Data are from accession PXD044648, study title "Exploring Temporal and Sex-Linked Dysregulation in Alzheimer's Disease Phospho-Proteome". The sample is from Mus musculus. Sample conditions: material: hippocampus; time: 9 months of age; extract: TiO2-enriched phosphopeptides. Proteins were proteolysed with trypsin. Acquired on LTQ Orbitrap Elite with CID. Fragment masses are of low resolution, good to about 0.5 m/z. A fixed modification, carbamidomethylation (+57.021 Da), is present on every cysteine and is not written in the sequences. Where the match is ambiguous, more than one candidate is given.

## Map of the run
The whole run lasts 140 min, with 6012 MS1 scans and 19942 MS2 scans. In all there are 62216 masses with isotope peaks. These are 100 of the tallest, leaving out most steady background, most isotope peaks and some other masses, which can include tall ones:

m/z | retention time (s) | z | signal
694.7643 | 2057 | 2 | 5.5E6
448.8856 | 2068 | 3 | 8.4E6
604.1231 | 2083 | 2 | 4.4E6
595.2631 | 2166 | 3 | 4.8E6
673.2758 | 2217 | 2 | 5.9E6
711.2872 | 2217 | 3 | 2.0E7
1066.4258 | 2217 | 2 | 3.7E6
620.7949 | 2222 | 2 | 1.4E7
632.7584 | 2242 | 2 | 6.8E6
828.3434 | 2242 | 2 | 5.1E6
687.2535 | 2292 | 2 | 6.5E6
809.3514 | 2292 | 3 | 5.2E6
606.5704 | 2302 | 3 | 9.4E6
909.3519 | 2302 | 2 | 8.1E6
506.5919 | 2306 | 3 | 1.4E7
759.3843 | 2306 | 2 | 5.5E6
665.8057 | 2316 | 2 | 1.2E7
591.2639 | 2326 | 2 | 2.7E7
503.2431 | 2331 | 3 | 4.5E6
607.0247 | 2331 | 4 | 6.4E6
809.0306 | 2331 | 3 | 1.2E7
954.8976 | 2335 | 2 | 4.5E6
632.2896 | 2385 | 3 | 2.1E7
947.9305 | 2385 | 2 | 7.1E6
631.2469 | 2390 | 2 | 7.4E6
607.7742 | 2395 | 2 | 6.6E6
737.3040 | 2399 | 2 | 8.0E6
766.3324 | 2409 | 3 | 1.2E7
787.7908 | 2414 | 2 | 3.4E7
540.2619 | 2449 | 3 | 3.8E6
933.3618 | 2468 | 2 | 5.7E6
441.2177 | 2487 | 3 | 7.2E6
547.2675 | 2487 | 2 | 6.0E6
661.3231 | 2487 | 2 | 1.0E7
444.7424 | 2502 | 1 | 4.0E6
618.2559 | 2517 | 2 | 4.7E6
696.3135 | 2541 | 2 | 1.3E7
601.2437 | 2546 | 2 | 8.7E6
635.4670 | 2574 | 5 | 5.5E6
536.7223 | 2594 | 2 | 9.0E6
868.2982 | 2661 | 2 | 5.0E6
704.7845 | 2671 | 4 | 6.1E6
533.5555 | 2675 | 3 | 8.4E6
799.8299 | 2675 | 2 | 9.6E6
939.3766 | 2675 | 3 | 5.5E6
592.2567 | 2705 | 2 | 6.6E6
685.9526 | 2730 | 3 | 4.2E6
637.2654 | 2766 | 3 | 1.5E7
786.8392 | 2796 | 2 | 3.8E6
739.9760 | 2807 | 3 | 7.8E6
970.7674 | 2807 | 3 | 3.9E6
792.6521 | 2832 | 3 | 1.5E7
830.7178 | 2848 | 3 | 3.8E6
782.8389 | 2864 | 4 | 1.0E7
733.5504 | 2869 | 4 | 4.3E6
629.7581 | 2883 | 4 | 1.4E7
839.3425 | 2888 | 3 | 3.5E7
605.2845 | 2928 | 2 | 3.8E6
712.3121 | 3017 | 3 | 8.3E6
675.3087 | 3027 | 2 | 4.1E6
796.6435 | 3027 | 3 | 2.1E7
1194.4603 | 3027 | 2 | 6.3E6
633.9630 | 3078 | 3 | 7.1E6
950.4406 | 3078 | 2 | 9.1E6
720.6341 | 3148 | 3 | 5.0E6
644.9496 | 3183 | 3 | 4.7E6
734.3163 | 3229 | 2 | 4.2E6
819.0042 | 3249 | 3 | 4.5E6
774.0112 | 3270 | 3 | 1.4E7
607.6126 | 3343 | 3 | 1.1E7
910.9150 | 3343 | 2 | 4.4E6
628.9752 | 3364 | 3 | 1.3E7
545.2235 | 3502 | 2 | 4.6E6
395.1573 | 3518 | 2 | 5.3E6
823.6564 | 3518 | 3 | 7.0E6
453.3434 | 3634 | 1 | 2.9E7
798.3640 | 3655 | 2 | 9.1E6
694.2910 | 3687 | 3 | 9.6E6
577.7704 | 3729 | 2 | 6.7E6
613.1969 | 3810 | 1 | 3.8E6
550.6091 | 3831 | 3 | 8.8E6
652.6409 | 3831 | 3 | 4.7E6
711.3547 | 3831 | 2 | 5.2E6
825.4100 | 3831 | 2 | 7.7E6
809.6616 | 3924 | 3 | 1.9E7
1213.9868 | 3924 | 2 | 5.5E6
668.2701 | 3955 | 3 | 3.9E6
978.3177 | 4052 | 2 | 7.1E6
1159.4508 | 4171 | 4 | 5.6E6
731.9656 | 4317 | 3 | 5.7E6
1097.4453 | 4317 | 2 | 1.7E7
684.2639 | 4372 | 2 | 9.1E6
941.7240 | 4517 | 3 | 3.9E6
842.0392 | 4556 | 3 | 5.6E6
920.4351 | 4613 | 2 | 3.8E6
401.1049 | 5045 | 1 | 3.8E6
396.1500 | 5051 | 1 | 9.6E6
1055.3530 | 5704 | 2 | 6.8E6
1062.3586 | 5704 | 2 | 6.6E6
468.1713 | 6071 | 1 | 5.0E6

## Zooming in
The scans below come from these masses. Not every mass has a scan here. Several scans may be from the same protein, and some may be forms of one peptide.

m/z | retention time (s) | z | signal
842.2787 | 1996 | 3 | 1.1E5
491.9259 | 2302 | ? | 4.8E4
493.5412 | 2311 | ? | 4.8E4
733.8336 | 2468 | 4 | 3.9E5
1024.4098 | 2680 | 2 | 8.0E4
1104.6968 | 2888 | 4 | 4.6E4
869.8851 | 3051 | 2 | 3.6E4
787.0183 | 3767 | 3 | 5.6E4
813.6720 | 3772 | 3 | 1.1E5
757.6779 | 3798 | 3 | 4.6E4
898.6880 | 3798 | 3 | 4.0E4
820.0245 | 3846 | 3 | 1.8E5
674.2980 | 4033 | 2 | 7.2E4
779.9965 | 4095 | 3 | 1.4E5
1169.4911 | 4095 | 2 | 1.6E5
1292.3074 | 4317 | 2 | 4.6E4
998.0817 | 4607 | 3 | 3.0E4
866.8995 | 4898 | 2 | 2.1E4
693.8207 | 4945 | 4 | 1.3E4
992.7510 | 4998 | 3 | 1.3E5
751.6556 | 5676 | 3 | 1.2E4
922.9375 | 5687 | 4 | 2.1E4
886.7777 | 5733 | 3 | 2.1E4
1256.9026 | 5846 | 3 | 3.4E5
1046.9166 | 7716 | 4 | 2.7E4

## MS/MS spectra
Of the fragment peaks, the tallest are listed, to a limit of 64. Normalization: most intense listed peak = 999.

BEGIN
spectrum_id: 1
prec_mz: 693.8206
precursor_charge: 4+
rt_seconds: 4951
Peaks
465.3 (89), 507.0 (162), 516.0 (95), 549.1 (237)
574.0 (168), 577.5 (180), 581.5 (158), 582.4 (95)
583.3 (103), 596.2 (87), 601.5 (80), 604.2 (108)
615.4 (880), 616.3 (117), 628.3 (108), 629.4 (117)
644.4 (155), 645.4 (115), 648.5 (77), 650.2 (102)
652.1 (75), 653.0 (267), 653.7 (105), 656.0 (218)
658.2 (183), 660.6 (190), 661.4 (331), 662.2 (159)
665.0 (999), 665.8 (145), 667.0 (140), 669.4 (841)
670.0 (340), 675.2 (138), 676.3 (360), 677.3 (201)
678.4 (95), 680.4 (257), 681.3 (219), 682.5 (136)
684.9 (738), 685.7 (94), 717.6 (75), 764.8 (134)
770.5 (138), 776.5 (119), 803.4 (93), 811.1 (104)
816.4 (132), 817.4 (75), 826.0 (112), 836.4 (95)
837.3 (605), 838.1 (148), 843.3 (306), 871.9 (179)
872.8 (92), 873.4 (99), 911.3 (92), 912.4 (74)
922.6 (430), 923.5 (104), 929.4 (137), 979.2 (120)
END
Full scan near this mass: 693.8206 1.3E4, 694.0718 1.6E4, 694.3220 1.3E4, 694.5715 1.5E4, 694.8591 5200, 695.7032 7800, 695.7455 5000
Proposed sequence: NMTVEQLLTGS(ph)PTS(ph)PTVEPEKPTR
Confidence: more likely than not
Other candidates: NMTVEQLLTGS(ph)PT(ph)SPTVEPEKPTR - less likely
Same sequence; the site is what is uncertain.
From: (E3-independent) E2 ubiquitin-conjugating enzyme UBE2O (Ube2o, Q6ZPJ3), if the peptide is right
Interpreted peaks, taking the likeliest candidate:
615.4  y16+++
669.4  parent-H3PO4++++
922.6  y16++
676.3  b12++
843.3  y14++ or y22+++
871.9  y15++
929.4  b8
816.4  b7
979.2  y17++
817.4  b7 M+1

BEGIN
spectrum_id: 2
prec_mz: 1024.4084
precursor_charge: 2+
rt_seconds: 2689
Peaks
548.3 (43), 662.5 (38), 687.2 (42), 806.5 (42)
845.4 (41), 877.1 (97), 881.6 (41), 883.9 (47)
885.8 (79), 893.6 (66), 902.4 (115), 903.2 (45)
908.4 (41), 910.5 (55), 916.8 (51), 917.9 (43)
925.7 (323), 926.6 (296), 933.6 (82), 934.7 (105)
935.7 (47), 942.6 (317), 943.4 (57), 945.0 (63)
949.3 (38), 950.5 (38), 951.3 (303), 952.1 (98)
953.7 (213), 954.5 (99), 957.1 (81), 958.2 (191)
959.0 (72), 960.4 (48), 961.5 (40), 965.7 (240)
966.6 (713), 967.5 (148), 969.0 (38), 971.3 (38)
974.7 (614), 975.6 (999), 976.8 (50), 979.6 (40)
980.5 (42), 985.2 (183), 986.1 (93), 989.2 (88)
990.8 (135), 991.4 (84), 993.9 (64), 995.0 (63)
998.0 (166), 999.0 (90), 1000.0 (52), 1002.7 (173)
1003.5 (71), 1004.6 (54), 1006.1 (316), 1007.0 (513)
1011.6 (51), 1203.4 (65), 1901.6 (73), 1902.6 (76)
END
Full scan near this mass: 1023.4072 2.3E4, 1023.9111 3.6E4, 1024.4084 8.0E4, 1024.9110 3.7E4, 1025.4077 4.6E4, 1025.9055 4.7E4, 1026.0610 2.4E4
Proposed sequence: ALASETNGT(ph)DSN(deam)GSNSSNIQ
Confidence: about even
Other candidates: ALASETN(deam)GT(ph)DSNGSNSSNIQ - less likely
From: Protein phosphatase 3 catalytic subunit alpha (Ppp3ca, P63328), if the peptide is right
Interpreted peaks, taking the likeliest candidate:
975.6  parent-H3PO4++
925.7  b9
942.6  b10-H3PO4
991.4  y10-NH3
1902.6  b19 M+1
1901.6  b19
943.4  b10-H3PO4 M+1
548.3  y5
687.2  b7
806.5  y8
908.4  b9-NH3
662.5  y6

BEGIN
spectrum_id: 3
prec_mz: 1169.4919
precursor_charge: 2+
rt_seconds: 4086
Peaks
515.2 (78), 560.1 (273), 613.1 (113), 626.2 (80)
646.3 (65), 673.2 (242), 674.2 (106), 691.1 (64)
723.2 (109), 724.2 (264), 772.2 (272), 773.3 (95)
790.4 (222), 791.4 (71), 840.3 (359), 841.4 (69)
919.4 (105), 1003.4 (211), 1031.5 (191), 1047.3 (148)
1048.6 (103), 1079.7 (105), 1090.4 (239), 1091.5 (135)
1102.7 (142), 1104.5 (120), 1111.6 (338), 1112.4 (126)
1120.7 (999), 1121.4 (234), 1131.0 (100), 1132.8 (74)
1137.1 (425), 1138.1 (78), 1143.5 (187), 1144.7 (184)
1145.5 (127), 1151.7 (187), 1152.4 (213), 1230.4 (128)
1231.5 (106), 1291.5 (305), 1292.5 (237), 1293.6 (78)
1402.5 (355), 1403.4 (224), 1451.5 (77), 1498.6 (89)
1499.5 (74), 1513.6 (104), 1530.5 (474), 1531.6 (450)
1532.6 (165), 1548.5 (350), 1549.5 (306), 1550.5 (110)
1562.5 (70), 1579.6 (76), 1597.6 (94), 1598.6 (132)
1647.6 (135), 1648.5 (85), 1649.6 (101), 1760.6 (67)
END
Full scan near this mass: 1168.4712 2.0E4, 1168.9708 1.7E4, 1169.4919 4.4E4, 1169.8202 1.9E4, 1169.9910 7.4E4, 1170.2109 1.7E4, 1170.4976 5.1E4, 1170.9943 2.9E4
Proposed sequence: EFGEDLVEQNSSYVQDS(ph)PSK
Confidence: highly likely
Other candidates: EFGEDLVEQNSSYVQDSPS(ph)K - less likely
Same sequence; the site is what is uncertain.
From: mRNA cap guanine-N(7) methyltransferase (Rnmt, Q9D0L8)
Interpreted peaks, taking the likeliest candidate:
1120.7  parent-H3PO4++
840.3  y7
1402.5  y12-NH3
1548.5  y13
1549.5  y13 M+1
1291.5  y11
560.1  b5-H2O
772.2  b7-H2O
724.2  y6-NH3
673.2  b6-H2O
1090.4  y9
1292.5  y11 M+1
1403.4  y12-NH3 M+1
790.4  b7
1003.4  y8
1031.5  y18++
1143.5  b10-H2O
1047.3  b9
1091.5  y9 M+1
1647.6  y14
613.1  y5
723.2  y6-H2O
674.2  b6-H2O M+1
919.4  b8
773.3  b7-H2O M+1
1597.6  b14
1498.6  b13
1648.5  y14 M+1
515.2  y5-H3PO4
1579.6  b14-H2O
1499.5  b13 M+1
791.4  b7 M+1
841.4  y7 M+1
646.3  y11++
691.1  b6

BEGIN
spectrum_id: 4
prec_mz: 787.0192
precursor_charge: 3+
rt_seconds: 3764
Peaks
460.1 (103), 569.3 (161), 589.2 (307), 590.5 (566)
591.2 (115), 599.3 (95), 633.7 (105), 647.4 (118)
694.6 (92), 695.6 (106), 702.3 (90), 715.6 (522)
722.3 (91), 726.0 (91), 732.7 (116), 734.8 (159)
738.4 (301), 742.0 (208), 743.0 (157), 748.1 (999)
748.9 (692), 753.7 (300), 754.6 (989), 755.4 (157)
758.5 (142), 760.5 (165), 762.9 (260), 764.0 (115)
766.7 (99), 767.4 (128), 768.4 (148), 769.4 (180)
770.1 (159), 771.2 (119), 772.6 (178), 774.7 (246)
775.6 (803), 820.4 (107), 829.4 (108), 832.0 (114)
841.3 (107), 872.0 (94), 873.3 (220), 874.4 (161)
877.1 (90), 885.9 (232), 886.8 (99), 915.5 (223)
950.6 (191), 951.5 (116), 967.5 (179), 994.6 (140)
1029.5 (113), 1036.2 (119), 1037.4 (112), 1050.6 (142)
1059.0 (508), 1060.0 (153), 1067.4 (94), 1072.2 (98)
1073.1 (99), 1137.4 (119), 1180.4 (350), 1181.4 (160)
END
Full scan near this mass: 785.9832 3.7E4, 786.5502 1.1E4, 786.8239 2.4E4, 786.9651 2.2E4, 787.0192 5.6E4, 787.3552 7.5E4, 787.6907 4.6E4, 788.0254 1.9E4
Proposed sequence: SDVS(ph)DISTHTVTYGNIEGNAAK
Confidence: about even
Other candidates: S(ph)DVSDISTHTVTYGNIEGNAAK - less likely; SDVSDIS(ph)THTVTYGNIEGNAAK - less likely
Same sequence; the site is what is uncertain.
From: Glutamate receptor ionotropic, NMDA 2B (Grin2b, Q01097), if the peptide is right
Interpreted peaks, taking the likeliest candidate:
754.6  parent-H3PO4+++
589.2  y6
885.9  b16++
873.3  y9
950.6  b17++
772.6  b14++
569.3  y11++
1137.4  y11
1036.2  b19++
832.0  y16++
1029.5  y19++
829.4  b15++
460.1  y5
599.3  b6-H3PO4
702.3  y7

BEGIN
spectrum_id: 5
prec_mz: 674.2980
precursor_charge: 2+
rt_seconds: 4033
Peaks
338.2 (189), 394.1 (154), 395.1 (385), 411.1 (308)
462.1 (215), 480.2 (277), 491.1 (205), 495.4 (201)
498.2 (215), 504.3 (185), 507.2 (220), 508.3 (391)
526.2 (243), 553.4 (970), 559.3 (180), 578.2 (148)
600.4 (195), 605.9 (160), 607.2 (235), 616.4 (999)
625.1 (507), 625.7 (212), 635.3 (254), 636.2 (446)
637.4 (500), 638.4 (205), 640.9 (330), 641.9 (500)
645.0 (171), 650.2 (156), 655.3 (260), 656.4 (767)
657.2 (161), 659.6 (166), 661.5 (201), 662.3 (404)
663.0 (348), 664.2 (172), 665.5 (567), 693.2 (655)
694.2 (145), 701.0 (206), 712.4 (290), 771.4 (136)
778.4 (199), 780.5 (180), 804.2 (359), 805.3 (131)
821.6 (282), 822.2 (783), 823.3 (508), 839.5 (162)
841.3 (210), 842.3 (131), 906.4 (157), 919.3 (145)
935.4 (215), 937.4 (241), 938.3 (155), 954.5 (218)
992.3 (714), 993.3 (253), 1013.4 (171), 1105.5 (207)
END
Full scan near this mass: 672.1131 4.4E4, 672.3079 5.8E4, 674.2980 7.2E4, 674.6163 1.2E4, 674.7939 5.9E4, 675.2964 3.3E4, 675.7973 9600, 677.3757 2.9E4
Proposed sequence: ELLGLEDS(ph)SPAH
Confidence: about even
Other candidates: ELLGLEDSS(ph)PAH - about even
Same sequence; the site is what is uncertain.
From: PiggyBac transposable element-derived protein 5 (Pgbd5, D3YZI9)
Interpreted peaks, taking the likeliest candidate:
553.4  y10++
822.2  y7
992.3  y9
693.2  y6
665.5  parent-H2O++
823.3  y7 M+1
625.1  parent-H3PO4++
637.4  b6-H2O
508.3  b5-H2O
395.1  b4-H2O
411.1  y4
480.2  y5-H3PO4
655.3  b6
993.3  y9 M+1
526.2  b5
937.4  b8
935.4  y8
1105.5  y10
638.4  b6-H2O M+1
338.2  b3-H2O
839.5  b8-H3PO4
938.3  b8 M+1
578.2  y5
694.2  y6 M+1
919.3  b8-H2O

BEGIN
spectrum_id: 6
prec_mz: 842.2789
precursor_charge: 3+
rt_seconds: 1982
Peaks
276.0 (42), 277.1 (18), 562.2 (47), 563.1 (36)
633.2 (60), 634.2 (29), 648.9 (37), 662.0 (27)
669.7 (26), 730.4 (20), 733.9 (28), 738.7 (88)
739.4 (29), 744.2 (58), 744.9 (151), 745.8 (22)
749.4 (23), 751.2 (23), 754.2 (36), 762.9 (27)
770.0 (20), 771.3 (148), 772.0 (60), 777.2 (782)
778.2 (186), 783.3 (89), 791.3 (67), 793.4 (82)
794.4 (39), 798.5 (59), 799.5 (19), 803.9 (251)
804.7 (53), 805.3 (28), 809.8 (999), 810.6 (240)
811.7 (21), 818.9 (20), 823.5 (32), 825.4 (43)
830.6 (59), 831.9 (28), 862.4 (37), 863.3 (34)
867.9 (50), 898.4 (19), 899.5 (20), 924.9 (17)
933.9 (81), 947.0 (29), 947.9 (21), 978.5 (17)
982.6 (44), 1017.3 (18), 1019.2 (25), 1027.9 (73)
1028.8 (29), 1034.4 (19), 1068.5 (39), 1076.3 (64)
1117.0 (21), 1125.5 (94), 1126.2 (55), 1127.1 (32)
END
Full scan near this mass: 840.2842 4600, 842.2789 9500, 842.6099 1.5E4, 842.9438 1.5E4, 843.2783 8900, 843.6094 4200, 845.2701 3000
Proposed sequence: DCKEEENKS(ph)S(ph)S(ph)EGGDAGNDTR
Confidence: highly likely
Other candidates: none
From: Hepatoma-derived growth factor-related protein 3 (Hdgfl3, Q9JMG7)
Interpreted peaks:
809.8  parent-H3PO4+++
803.9  y20+++
771.3  y20-H3PO4+++
1125.5  b19++ or y19++
783.3  b12-H3PO4++
791.3  b6
633.2  y6
867.9  y15++
562.2  y5
862.4  y9
634.2  y6 M+1
947.0  b15++
805.3  y8
818.9  y15-H3PO4++

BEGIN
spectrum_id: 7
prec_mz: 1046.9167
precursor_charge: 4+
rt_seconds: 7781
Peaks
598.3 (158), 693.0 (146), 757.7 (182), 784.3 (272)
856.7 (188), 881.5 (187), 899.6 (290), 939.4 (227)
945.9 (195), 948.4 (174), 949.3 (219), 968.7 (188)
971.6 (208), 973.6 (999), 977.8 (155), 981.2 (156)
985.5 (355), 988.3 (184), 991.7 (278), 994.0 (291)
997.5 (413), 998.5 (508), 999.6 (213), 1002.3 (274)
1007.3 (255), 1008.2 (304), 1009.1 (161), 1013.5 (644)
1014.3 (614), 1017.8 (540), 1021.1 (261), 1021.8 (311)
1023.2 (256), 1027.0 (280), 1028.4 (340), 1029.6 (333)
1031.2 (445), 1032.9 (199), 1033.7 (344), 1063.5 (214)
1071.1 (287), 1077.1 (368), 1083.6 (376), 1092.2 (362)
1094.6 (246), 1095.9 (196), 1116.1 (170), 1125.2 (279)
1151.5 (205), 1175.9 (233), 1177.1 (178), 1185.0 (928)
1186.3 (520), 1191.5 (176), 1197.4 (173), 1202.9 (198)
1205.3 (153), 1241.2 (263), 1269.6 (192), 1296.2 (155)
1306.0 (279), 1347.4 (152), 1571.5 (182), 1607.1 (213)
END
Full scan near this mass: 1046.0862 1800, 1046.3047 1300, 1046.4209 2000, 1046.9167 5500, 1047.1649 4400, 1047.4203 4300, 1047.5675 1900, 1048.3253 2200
Proposed sequence: FTGYQTIQQQSSSETEGEGGNT(ph)ADAS(ph)SEEEGDRVEDGK picked at isotope +1
Confidence: less likely
Other candidates: FTGYQTIQQQSSSETEGEGGNT(ph)ADASS(ph)EEEGDRVEDGK picked at isotope +1 - less likely; FTGYQTIQQQSSSETEGEGGNTADAS(ph)S(ph)EEEGDRVEDGK picked at isotope +1 - less likely
Same sequence; the site is what is uncertain.
From: Hepatoma-derived growth factor-related protein 3 (Hdgfl3, Q9JMG7), if the peptide is right
Interpreted peaks, taking the likeliest candidate:
1185.0  y22++
1092.2  y20++
1021.1  b19-H2O++
939.4  b8
1063.5  y19++
977.8  y17++

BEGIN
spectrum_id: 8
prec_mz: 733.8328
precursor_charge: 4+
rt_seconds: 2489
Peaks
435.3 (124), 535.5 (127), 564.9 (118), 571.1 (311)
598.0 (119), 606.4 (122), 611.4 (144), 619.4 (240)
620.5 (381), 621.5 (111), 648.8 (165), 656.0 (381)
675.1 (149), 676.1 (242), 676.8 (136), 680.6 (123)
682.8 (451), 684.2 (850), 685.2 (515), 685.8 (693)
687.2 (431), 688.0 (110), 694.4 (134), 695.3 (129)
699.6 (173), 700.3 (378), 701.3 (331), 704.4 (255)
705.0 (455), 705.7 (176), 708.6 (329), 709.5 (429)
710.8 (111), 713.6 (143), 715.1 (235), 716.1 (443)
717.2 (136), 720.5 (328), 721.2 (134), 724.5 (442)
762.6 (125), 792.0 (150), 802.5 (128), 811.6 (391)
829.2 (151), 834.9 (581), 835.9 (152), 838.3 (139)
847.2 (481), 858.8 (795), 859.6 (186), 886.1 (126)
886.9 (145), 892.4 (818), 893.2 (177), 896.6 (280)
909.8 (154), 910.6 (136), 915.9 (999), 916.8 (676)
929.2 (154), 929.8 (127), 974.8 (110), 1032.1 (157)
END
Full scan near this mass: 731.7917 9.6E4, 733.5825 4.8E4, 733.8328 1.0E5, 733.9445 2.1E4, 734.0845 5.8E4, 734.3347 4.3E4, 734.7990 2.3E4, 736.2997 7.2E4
Proposed sequence: unidentified

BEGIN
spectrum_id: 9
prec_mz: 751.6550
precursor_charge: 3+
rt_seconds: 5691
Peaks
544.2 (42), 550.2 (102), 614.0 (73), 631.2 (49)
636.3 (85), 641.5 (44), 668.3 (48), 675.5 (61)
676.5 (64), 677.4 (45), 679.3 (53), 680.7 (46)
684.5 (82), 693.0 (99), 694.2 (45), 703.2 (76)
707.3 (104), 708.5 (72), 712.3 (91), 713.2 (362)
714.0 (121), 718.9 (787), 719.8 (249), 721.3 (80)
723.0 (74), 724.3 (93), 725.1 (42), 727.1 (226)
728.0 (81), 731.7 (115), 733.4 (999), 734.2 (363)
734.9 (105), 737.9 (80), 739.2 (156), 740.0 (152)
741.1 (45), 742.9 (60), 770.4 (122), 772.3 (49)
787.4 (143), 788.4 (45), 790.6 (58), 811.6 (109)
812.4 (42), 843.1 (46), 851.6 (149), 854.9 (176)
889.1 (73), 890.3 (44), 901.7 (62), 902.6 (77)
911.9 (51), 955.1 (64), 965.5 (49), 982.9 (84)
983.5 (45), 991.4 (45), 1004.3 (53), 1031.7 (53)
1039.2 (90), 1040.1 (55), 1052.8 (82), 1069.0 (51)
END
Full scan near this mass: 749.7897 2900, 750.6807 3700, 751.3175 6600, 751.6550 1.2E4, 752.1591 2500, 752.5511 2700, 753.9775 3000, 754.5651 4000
Proposed sequence: none found

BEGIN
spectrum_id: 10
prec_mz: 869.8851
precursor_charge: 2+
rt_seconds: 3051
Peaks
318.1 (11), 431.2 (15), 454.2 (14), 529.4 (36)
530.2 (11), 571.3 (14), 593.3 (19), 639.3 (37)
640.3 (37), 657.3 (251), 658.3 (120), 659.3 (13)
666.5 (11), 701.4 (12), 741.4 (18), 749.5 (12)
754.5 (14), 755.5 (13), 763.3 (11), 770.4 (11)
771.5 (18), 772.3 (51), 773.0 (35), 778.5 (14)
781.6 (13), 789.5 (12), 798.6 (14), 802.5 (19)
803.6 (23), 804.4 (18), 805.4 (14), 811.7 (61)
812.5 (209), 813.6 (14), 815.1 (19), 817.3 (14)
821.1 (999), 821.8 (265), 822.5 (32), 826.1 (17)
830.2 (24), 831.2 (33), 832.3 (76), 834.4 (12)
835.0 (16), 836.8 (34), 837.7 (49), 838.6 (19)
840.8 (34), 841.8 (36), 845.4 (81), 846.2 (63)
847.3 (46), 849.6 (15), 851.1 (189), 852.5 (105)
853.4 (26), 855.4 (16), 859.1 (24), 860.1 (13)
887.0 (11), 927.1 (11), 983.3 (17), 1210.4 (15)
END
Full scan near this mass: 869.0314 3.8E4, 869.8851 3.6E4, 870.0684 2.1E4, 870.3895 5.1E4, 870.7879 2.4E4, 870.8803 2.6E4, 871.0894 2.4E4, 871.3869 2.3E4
Proposed sequence: LERGDVS(ph)EDEPSLGR
Confidence: almost certain
Other candidates: none
From: mRNA cap guanine-N(7) methyltransferase (Rnmt, Q9D0L8)
Interpreted peaks:
821.1  parent-H3PO4++
529.4  y5
530.2  y5 M+1

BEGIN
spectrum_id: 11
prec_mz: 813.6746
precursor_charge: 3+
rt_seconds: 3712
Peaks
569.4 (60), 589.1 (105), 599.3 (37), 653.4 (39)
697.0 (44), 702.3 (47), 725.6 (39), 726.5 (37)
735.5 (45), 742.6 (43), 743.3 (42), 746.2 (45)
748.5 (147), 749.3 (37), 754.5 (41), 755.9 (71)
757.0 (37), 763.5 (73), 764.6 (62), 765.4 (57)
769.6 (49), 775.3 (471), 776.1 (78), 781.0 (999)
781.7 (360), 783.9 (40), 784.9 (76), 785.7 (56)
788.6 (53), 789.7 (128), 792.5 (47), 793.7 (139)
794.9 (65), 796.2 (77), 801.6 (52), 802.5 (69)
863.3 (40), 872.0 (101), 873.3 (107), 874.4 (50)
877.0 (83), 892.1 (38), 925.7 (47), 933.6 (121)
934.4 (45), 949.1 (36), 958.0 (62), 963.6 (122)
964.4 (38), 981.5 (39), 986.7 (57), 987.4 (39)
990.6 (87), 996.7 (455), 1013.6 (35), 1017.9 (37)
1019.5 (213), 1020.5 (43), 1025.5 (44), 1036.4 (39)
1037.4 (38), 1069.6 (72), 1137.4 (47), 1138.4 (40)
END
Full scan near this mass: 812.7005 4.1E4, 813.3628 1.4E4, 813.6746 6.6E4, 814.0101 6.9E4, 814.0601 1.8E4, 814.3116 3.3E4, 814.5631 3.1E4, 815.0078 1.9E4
Proposed sequence: SDVS(ph)DIS(ph)THTVTYGNIEGNAAK
Confidence: about even
Other candidates: S(ph)DVSDIS(ph)THTVTYGNIEGNAAK - less likely; SDVS(ph)DISTHTVT(ph)YGNIEGNAAK - less likely; SDVS(ph)DISTHT(ph)VTYGNIEGNAAK - less likely
Same sequence; the site is what is uncertain.
From: Glutamate receptor ionotropic, NMDA 2B (Grin2b, Q01097), if the peptide is right
Interpreted peaks, taking the likeliest candidate:
781.0  parent-H3PO4+++
873.3  y9
589.1  y6
872.0  y16++
990.6  b17++
877.0  b16-H3PO4++
763.5  b14-H3PO4++
874.4  y9 M+1
653.4  b12-H3PO4++
599.3  b6-H3PO4

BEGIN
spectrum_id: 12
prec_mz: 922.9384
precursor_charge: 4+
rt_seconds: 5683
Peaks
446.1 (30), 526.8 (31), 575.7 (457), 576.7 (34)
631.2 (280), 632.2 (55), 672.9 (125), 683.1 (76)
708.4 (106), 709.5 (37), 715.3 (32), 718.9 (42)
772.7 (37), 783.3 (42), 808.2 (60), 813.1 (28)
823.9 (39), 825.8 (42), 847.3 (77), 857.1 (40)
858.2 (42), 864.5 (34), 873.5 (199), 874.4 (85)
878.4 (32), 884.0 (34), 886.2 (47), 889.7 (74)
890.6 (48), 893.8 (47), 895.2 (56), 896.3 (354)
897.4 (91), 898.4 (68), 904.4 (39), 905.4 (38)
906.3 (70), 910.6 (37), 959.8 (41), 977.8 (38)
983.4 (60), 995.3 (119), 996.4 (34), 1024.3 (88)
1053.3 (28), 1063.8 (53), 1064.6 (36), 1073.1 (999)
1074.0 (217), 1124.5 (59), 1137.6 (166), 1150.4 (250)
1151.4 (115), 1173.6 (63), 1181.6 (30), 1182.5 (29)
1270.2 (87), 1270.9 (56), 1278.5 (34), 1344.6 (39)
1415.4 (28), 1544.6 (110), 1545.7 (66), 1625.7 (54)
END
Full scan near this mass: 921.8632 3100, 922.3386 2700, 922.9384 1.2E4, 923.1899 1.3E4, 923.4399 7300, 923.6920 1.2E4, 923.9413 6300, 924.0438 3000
Proposed sequence: EGSLGDELLPLGYAEPEPQEGASAGAPS(ph)PTLELASR
Confidence: about even
Other candidates: EGSLGDELLPLGYAEPEPQEGASAGAPSPTLELAS(ph)R - less likely
Same sequence; the site is what is uncertain.
From: BTB/POZ domain-containing protein KCTD12 (Kctd12, Q6WVG3)
Interpreted peaks, taking the likeliest candidate:
1073.1  y21++
575.7  y10++
896.3  b9-H2O
1150.4  y10
1137.6  y22++
672.9  b13++
1151.4  y10 M+1
1544.6  b15
708.4  b14++
897.4  b9-H2O M+1
1024.3  y20++ or y21-H3PO4++
1270.2  b26++
1545.7  b15 M+1
1124.5  b11
718.9  y14++
1344.6  b13
1278.5  y12
526.8  y10-H3PO4++
1181.6  b12
446.1  y4
1053.3  y9

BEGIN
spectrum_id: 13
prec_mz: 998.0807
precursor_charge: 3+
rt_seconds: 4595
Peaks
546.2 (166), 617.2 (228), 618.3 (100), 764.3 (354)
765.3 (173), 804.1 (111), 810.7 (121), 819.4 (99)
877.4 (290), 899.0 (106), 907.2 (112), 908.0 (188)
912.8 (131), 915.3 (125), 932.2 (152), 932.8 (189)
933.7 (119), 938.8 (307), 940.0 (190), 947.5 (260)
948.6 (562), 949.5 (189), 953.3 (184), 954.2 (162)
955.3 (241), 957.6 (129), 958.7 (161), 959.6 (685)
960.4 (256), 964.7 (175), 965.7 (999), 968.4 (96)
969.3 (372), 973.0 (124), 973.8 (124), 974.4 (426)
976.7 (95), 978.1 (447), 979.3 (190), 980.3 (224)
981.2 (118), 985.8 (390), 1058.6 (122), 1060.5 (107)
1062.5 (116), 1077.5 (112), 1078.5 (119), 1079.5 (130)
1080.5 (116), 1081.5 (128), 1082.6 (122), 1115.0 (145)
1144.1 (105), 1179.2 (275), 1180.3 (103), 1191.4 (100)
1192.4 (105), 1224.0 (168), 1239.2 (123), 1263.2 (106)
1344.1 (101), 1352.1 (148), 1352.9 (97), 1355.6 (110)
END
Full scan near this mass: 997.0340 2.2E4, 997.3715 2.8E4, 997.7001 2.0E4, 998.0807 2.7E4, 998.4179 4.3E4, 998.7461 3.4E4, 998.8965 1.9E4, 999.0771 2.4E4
Proposed sequence: QEPLGS(ph)DSEGVNCLAYDEAIM(ox)AQQDR
Confidence: about even
Other candidates: QEPLGSDS(ph)EGVNCLAYDEAIM(ox)AQQDR - less likely
Same sequence; the site is what is uncertain.
From: Ubiquitin thioesterase OTUB1 (Otub1, Q7TQI3)
Interpreted peaks, taking the likeliest candidate:
965.7  parent-H3PO4+++
974.4  b18-H3PO4++
985.8  y17++
764.3  y6
877.4  y7
617.2  y5
765.3  y6 M+1
1224.0  b22++
546.2  y4
1352.1  b24++
1115.0  b20++
1239.2  b23-H3PO4++
1058.6  b19++
1077.5  y9
1355.6  y11
1263.2  y22++
1192.4  y10
618.3  y5 M+1
819.4  b15++

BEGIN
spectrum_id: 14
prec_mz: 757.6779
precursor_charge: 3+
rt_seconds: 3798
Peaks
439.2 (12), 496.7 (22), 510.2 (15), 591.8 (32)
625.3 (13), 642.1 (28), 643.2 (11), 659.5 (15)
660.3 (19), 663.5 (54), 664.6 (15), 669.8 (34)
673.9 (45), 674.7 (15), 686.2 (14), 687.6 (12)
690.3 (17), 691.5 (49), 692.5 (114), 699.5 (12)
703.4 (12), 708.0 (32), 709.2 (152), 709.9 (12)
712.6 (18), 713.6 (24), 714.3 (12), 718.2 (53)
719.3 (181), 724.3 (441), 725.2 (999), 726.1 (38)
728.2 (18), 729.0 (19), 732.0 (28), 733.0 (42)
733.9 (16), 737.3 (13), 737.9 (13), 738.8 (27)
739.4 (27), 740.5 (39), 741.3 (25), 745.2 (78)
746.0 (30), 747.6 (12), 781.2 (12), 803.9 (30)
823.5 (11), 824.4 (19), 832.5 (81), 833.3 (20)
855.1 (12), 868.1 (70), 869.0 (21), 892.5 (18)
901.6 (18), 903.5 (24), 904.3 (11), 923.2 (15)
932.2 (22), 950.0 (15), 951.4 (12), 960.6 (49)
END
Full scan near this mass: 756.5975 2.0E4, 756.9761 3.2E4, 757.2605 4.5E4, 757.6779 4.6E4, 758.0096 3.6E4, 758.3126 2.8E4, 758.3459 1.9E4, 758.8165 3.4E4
Proposed sequence: S(ph)PSGGAAGPLLTPS(ph)QSLDGSRR
Confidence: less likely
Other candidates: S(ph)PSGGAAGPLLTPSQS(ph)LDGSRR - less likely; S(ph)PSGGAAGPLLTPSQSLDGS(ph)RR - less likely; S(ph)PSGGAAGPLLT(ph)PSQSLDGSRR - less likely
Same sequence; the site is what is uncertain.
From: BTB/POZ domain-containing protein KCTD12 (Kctd12, Q6WVG3)
Interpreted peaks, taking the likeliest candidate:
725.2  parent-H3PO4+++
692.5  b15-H3PO4++
832.5  y15++ or b17-H2O++
868.1  y16++
960.6  y19++
803.9  y14++
903.5  y17++
932.2  y18++

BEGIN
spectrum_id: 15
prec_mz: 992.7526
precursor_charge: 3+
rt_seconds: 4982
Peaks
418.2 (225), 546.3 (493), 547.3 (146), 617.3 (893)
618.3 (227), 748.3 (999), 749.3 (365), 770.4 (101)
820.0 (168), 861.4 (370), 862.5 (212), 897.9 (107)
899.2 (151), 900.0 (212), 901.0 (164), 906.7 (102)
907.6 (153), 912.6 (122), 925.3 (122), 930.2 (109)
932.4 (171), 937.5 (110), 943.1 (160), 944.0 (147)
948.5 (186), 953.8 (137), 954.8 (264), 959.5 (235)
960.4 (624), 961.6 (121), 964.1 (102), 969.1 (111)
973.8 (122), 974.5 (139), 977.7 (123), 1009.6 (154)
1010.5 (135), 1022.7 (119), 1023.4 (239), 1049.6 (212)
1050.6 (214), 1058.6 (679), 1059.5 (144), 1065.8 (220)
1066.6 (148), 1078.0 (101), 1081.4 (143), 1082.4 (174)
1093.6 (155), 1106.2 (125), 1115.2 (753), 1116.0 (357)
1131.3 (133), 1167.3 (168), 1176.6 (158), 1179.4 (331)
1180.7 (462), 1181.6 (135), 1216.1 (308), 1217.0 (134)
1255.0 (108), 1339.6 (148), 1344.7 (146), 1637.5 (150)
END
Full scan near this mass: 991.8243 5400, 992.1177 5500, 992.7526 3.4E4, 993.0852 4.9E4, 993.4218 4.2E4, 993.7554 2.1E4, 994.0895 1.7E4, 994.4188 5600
Proposed sequence: QEPLGS(ph)DSEGVNCLAYDEAIMAQQDR
Confidence: about even
Other candidates: QEPLGSDS(ph)EGVNCLAYDEAIMAQQDR - less likely
Same sequence; the site is what is uncertain.
From: Ubiquitin thioesterase OTUB1 (Otub1, Q7TQI3)
Interpreted peaks, taking the likeliest candidate:
748.3  y6
617.3  y5
1115.2  b20++
1058.6  b19++
960.4  parent-H3PO4+++
546.3  y4
1180.7  b21++
861.4  y7
749.3  y6 M+1
1179.4  b11
1216.1  b22++
1023.4  b9
618.3  y5 M+1
418.2  y3
1049.6  b19-H2O++
862.5  y7 M+1
932.4  y8
1167.3  b22-H3PO4++
1176.6  y10
1009.6  b19-H3PO4++
1637.5  b15
1339.6  y11
547.3  y4 M+1
1081.4  b11-H3PO4
977.7  y17++
1255.0  y22++
770.4  b15-H3PO4++

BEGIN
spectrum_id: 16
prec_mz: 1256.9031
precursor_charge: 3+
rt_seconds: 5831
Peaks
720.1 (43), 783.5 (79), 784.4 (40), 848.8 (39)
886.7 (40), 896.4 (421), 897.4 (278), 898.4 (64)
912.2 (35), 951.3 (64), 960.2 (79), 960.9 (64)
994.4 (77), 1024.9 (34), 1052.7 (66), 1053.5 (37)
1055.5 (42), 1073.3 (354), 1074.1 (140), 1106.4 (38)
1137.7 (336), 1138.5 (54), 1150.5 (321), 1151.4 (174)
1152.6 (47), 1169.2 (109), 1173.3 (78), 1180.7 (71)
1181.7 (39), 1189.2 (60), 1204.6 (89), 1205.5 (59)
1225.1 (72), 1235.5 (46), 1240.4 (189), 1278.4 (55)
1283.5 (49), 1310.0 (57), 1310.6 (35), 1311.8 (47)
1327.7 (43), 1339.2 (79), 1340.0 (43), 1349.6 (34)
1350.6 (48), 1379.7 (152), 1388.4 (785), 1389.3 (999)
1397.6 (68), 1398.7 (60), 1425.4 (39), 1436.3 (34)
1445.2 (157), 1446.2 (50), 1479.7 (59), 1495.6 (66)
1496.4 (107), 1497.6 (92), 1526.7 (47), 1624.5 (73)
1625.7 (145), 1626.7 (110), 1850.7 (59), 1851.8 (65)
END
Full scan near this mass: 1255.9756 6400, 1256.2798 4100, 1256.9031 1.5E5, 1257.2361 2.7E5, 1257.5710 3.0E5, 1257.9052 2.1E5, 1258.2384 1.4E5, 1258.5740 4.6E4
Proposed sequence: EGS(ph)LGDELLPLGYAEPEPQEGASAGAPS(ph)PTLELASR
Confidence: more likely than not
Other candidates: EGS(ph)LGDELLPLGYAEPEPQEGASAGAPSPTLELAS(ph)R - less likely
Same sequence; the site is what is uncertain.
From: BTB/POZ domain-containing protein KCTD12 (Kctd12, Q6WVG3)
Interpreted peaks, taking the likeliest candidate:
1388.4  y27++
896.4  b9-H3PO4
1073.3  y21++
1137.7  y22++
1150.5  y10
897.4  b9-H3PO4 M+1
1151.4  y10 M+1
1204.6  b11
1339.2  y27-H3PO4++
960.2  y19++
1173.3  y23++
994.4  b9
1180.7  y12-H3PO4
1397.6  b14-H3PO4
1052.7  y10-H3PO4
1495.6  b14
1851.8  b17 M+1
1398.7  b14-H3PO4 M+1
1850.7  b17
1526.7  b15-H3PO4
886.7  y8
1181.7  y12-H3PO4 M+1
1106.4  b11-H3PO4

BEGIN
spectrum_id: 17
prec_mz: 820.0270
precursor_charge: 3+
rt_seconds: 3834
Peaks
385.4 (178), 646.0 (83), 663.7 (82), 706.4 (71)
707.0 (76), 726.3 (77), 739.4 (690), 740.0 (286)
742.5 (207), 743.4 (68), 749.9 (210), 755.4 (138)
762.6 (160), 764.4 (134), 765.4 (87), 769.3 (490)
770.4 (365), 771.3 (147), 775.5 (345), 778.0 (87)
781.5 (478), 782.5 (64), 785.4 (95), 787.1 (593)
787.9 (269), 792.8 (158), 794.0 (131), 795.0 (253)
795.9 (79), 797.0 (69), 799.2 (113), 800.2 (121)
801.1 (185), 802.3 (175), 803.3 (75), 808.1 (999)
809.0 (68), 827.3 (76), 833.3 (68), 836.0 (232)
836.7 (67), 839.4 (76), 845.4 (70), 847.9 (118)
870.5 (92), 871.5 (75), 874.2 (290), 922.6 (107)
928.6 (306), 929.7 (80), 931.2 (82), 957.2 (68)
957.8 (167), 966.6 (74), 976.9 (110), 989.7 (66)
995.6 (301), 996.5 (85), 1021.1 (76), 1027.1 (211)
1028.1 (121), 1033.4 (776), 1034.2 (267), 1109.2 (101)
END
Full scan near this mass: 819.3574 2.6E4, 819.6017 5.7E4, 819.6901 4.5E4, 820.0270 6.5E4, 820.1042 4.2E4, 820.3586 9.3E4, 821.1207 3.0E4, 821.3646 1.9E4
Proposed sequence: DVATS(ph)PIS(ph)PTENNTTPPDALTR picked at isotope +1
Confidence: less likely
Other candidates: DVATS(ph)PISPTENNT(ph)TPPDALTR picked at isotope +1 - less likely
Same sequence; the site is what is uncertain.
From: non-specific serine/threonine protein kinase (Pak1, G5E884), if the peptide is right
Interpreted peaks, taking the likeliest candidate:
787.1  parent-H3PO4+++
769.3  y7
836.0  b15-H2O++
385.4  y7++
764.4  b7
847.9  y15++
785.4  b14-H2O++
870.5  y8
931.2  b8
706.4  y13-H2O++
833.3  b8-H3PO4

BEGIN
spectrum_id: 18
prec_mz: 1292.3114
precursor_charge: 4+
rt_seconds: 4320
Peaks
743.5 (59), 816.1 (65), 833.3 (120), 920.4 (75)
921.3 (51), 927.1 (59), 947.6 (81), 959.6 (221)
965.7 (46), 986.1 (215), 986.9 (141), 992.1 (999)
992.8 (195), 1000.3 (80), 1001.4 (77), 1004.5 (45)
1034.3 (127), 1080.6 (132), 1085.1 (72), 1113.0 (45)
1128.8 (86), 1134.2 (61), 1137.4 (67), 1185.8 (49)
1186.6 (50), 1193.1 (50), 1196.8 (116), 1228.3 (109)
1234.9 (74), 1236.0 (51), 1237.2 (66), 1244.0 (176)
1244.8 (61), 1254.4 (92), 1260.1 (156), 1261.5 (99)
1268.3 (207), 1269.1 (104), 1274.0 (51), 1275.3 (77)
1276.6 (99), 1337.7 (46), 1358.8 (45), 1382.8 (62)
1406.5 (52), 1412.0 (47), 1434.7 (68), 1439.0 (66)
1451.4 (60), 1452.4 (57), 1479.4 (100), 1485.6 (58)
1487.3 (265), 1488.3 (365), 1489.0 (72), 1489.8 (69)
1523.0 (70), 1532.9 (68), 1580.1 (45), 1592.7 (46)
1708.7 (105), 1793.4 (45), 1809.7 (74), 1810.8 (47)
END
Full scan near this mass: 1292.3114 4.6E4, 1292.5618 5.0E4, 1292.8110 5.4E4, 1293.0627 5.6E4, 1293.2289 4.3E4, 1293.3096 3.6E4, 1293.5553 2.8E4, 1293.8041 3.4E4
Proposed sequence: no peptide assigned

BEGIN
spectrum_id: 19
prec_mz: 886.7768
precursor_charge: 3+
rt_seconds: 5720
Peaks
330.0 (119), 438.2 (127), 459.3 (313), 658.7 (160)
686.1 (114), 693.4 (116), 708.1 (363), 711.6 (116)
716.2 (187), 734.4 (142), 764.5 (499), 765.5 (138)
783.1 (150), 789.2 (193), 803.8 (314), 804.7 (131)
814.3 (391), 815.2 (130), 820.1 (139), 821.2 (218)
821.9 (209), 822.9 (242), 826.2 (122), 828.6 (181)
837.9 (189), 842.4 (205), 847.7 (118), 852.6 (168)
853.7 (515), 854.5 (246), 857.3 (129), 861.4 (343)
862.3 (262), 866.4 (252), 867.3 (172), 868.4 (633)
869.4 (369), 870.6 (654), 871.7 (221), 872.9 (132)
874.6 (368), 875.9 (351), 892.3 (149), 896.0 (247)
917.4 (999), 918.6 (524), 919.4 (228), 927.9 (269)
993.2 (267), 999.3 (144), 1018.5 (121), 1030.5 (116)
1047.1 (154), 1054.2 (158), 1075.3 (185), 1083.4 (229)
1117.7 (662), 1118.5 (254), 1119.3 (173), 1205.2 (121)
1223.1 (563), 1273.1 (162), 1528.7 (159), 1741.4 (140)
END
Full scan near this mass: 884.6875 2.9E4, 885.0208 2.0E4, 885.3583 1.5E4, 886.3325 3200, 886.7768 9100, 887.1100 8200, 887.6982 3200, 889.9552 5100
Proposed sequence: none found

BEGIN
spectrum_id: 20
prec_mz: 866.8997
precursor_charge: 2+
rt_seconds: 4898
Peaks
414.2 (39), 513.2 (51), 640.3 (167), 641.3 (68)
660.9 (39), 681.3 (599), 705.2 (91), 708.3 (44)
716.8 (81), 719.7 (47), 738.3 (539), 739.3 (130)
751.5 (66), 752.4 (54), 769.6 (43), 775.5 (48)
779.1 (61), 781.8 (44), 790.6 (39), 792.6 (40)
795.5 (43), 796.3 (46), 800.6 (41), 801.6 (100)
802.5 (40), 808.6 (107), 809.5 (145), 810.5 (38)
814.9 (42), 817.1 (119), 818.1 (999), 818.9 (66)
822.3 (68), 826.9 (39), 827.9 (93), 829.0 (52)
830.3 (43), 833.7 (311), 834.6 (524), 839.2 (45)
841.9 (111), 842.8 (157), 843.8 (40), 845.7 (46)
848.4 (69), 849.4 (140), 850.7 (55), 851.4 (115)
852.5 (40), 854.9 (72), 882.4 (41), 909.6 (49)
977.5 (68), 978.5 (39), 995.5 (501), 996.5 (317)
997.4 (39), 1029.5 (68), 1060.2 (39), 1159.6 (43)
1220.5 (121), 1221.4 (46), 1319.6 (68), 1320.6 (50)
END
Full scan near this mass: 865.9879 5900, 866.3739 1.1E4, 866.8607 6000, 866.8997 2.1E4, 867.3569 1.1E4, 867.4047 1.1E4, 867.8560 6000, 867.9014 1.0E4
Proposed sequence: WHTLTNELPGAVLS(ph)D
Confidence: almost certain
Other candidates: none
From: Double C2-like domain-containing protein beta (Doc2b, P70169)
Interpreted peaks:
818.1  parent-H3PO4++
738.3  y7
995.5  b8
640.3  y7-H3PO4
739.3  y7 M+1
1220.5  b11
851.4  y8
716.8  b13++
977.5  b8-H2O
1319.6  b12
513.2  y4
1320.6  b12 M+1
1221.4  b11 M+1
852.5  y8 M+1
414.2  y3

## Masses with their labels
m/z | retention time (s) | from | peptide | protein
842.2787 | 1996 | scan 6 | DCKEEENKS(ph)S(ph)S(ph)EGGDAGNDTR | Hdgfl3
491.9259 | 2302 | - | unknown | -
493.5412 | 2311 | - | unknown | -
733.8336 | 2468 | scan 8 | unknown | -
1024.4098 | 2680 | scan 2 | ALASETNGT(ph)DSN(deam)GSNSSNIQ (only a guess) | Ppp3ca, if the peptide is right
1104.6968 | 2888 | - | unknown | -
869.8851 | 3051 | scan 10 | LERGDVS(ph)EDEPSLGR | Rnmt
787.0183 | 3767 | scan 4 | SDVS(ph)DISTHTVTYGNIEGNAAK (only a guess) | Grin2b, if the peptide is right
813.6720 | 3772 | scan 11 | SDVS(ph)DIS(ph)THTVTYGNIEGNAAK (only a guess) | Grin2b, if the peptide is right
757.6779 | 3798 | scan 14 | S(ph)PSGGAAGPLLTPS(ph)QSLDGSRR (site uncertain) | Kctd12
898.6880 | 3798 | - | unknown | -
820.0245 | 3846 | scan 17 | DVATS(ph)PIS(ph)PTENNTTPPDALTR picked at isotope +1 (only a guess) | Pak1, if the peptide is right
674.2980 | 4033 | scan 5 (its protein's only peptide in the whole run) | ELLGLEDS(ph)SPAH (site uncertain) | Pgbd5 (rests on one peptide)
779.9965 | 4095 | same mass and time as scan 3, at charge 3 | EFGEDLVEQNSSYVQDS(ph)PSK (site uncertain) | Rnmt
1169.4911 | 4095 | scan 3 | EFGEDLVEQNSSYVQDS(ph)PSK (site uncertain) | Rnmt
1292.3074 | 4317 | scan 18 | unknown | -
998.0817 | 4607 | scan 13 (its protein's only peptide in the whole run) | QEPLGS(ph)DSEGVNCLAYDEAIM(ox)AQQDR (site uncertain) | Otub1 (rests on one peptide)
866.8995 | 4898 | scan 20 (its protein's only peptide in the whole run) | WHTLTNELPGAVLS(ph)D | Doc2b (rests on one peptide)
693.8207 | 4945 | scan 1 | NMTVEQLLTGS(ph)PTS(ph)PTVEPEKPTR (uncertain) | Ube2o, if the peptide is right
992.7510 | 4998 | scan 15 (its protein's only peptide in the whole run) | QEPLGS(ph)DSEGVNCLAYDEAIMAQQDR (site uncertain) | Otub1 (rests on one peptide)
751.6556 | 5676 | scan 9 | unknown | -
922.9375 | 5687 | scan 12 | EGSLGDELLPLGYAEPEPQEGASAGAPS(ph)PTLELASR (site uncertain) | Kctd12
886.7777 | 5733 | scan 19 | unknown | -
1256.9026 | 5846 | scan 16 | EGS(ph)LGDELLPLGYAEPEPQEGASAGAPS(ph)PTLELASR (site uncertain) | Kctd12
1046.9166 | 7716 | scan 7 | FTGYQTIQQQSSSETEGEGGNT(ph)ADAS(ph)SEEEGDRVEDGK picked at isotope +1 (only a guess) | Hdgfl3, if the peptide is right

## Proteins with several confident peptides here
- Scans 3 and 10: 2 peptides of mRNA cap guanine-N(7) methyltransferase (Rnmt, Q9D0L8). These scans cover residues 48-67 and 94-108 of its 465 residues.
- Scans 12, 14 and 16: 2 peptides of BTB/POZ domain-containing protein KCTD12 (Kctd12, Q6WVG3). These scans cover residues 151-208 of its 327 residues.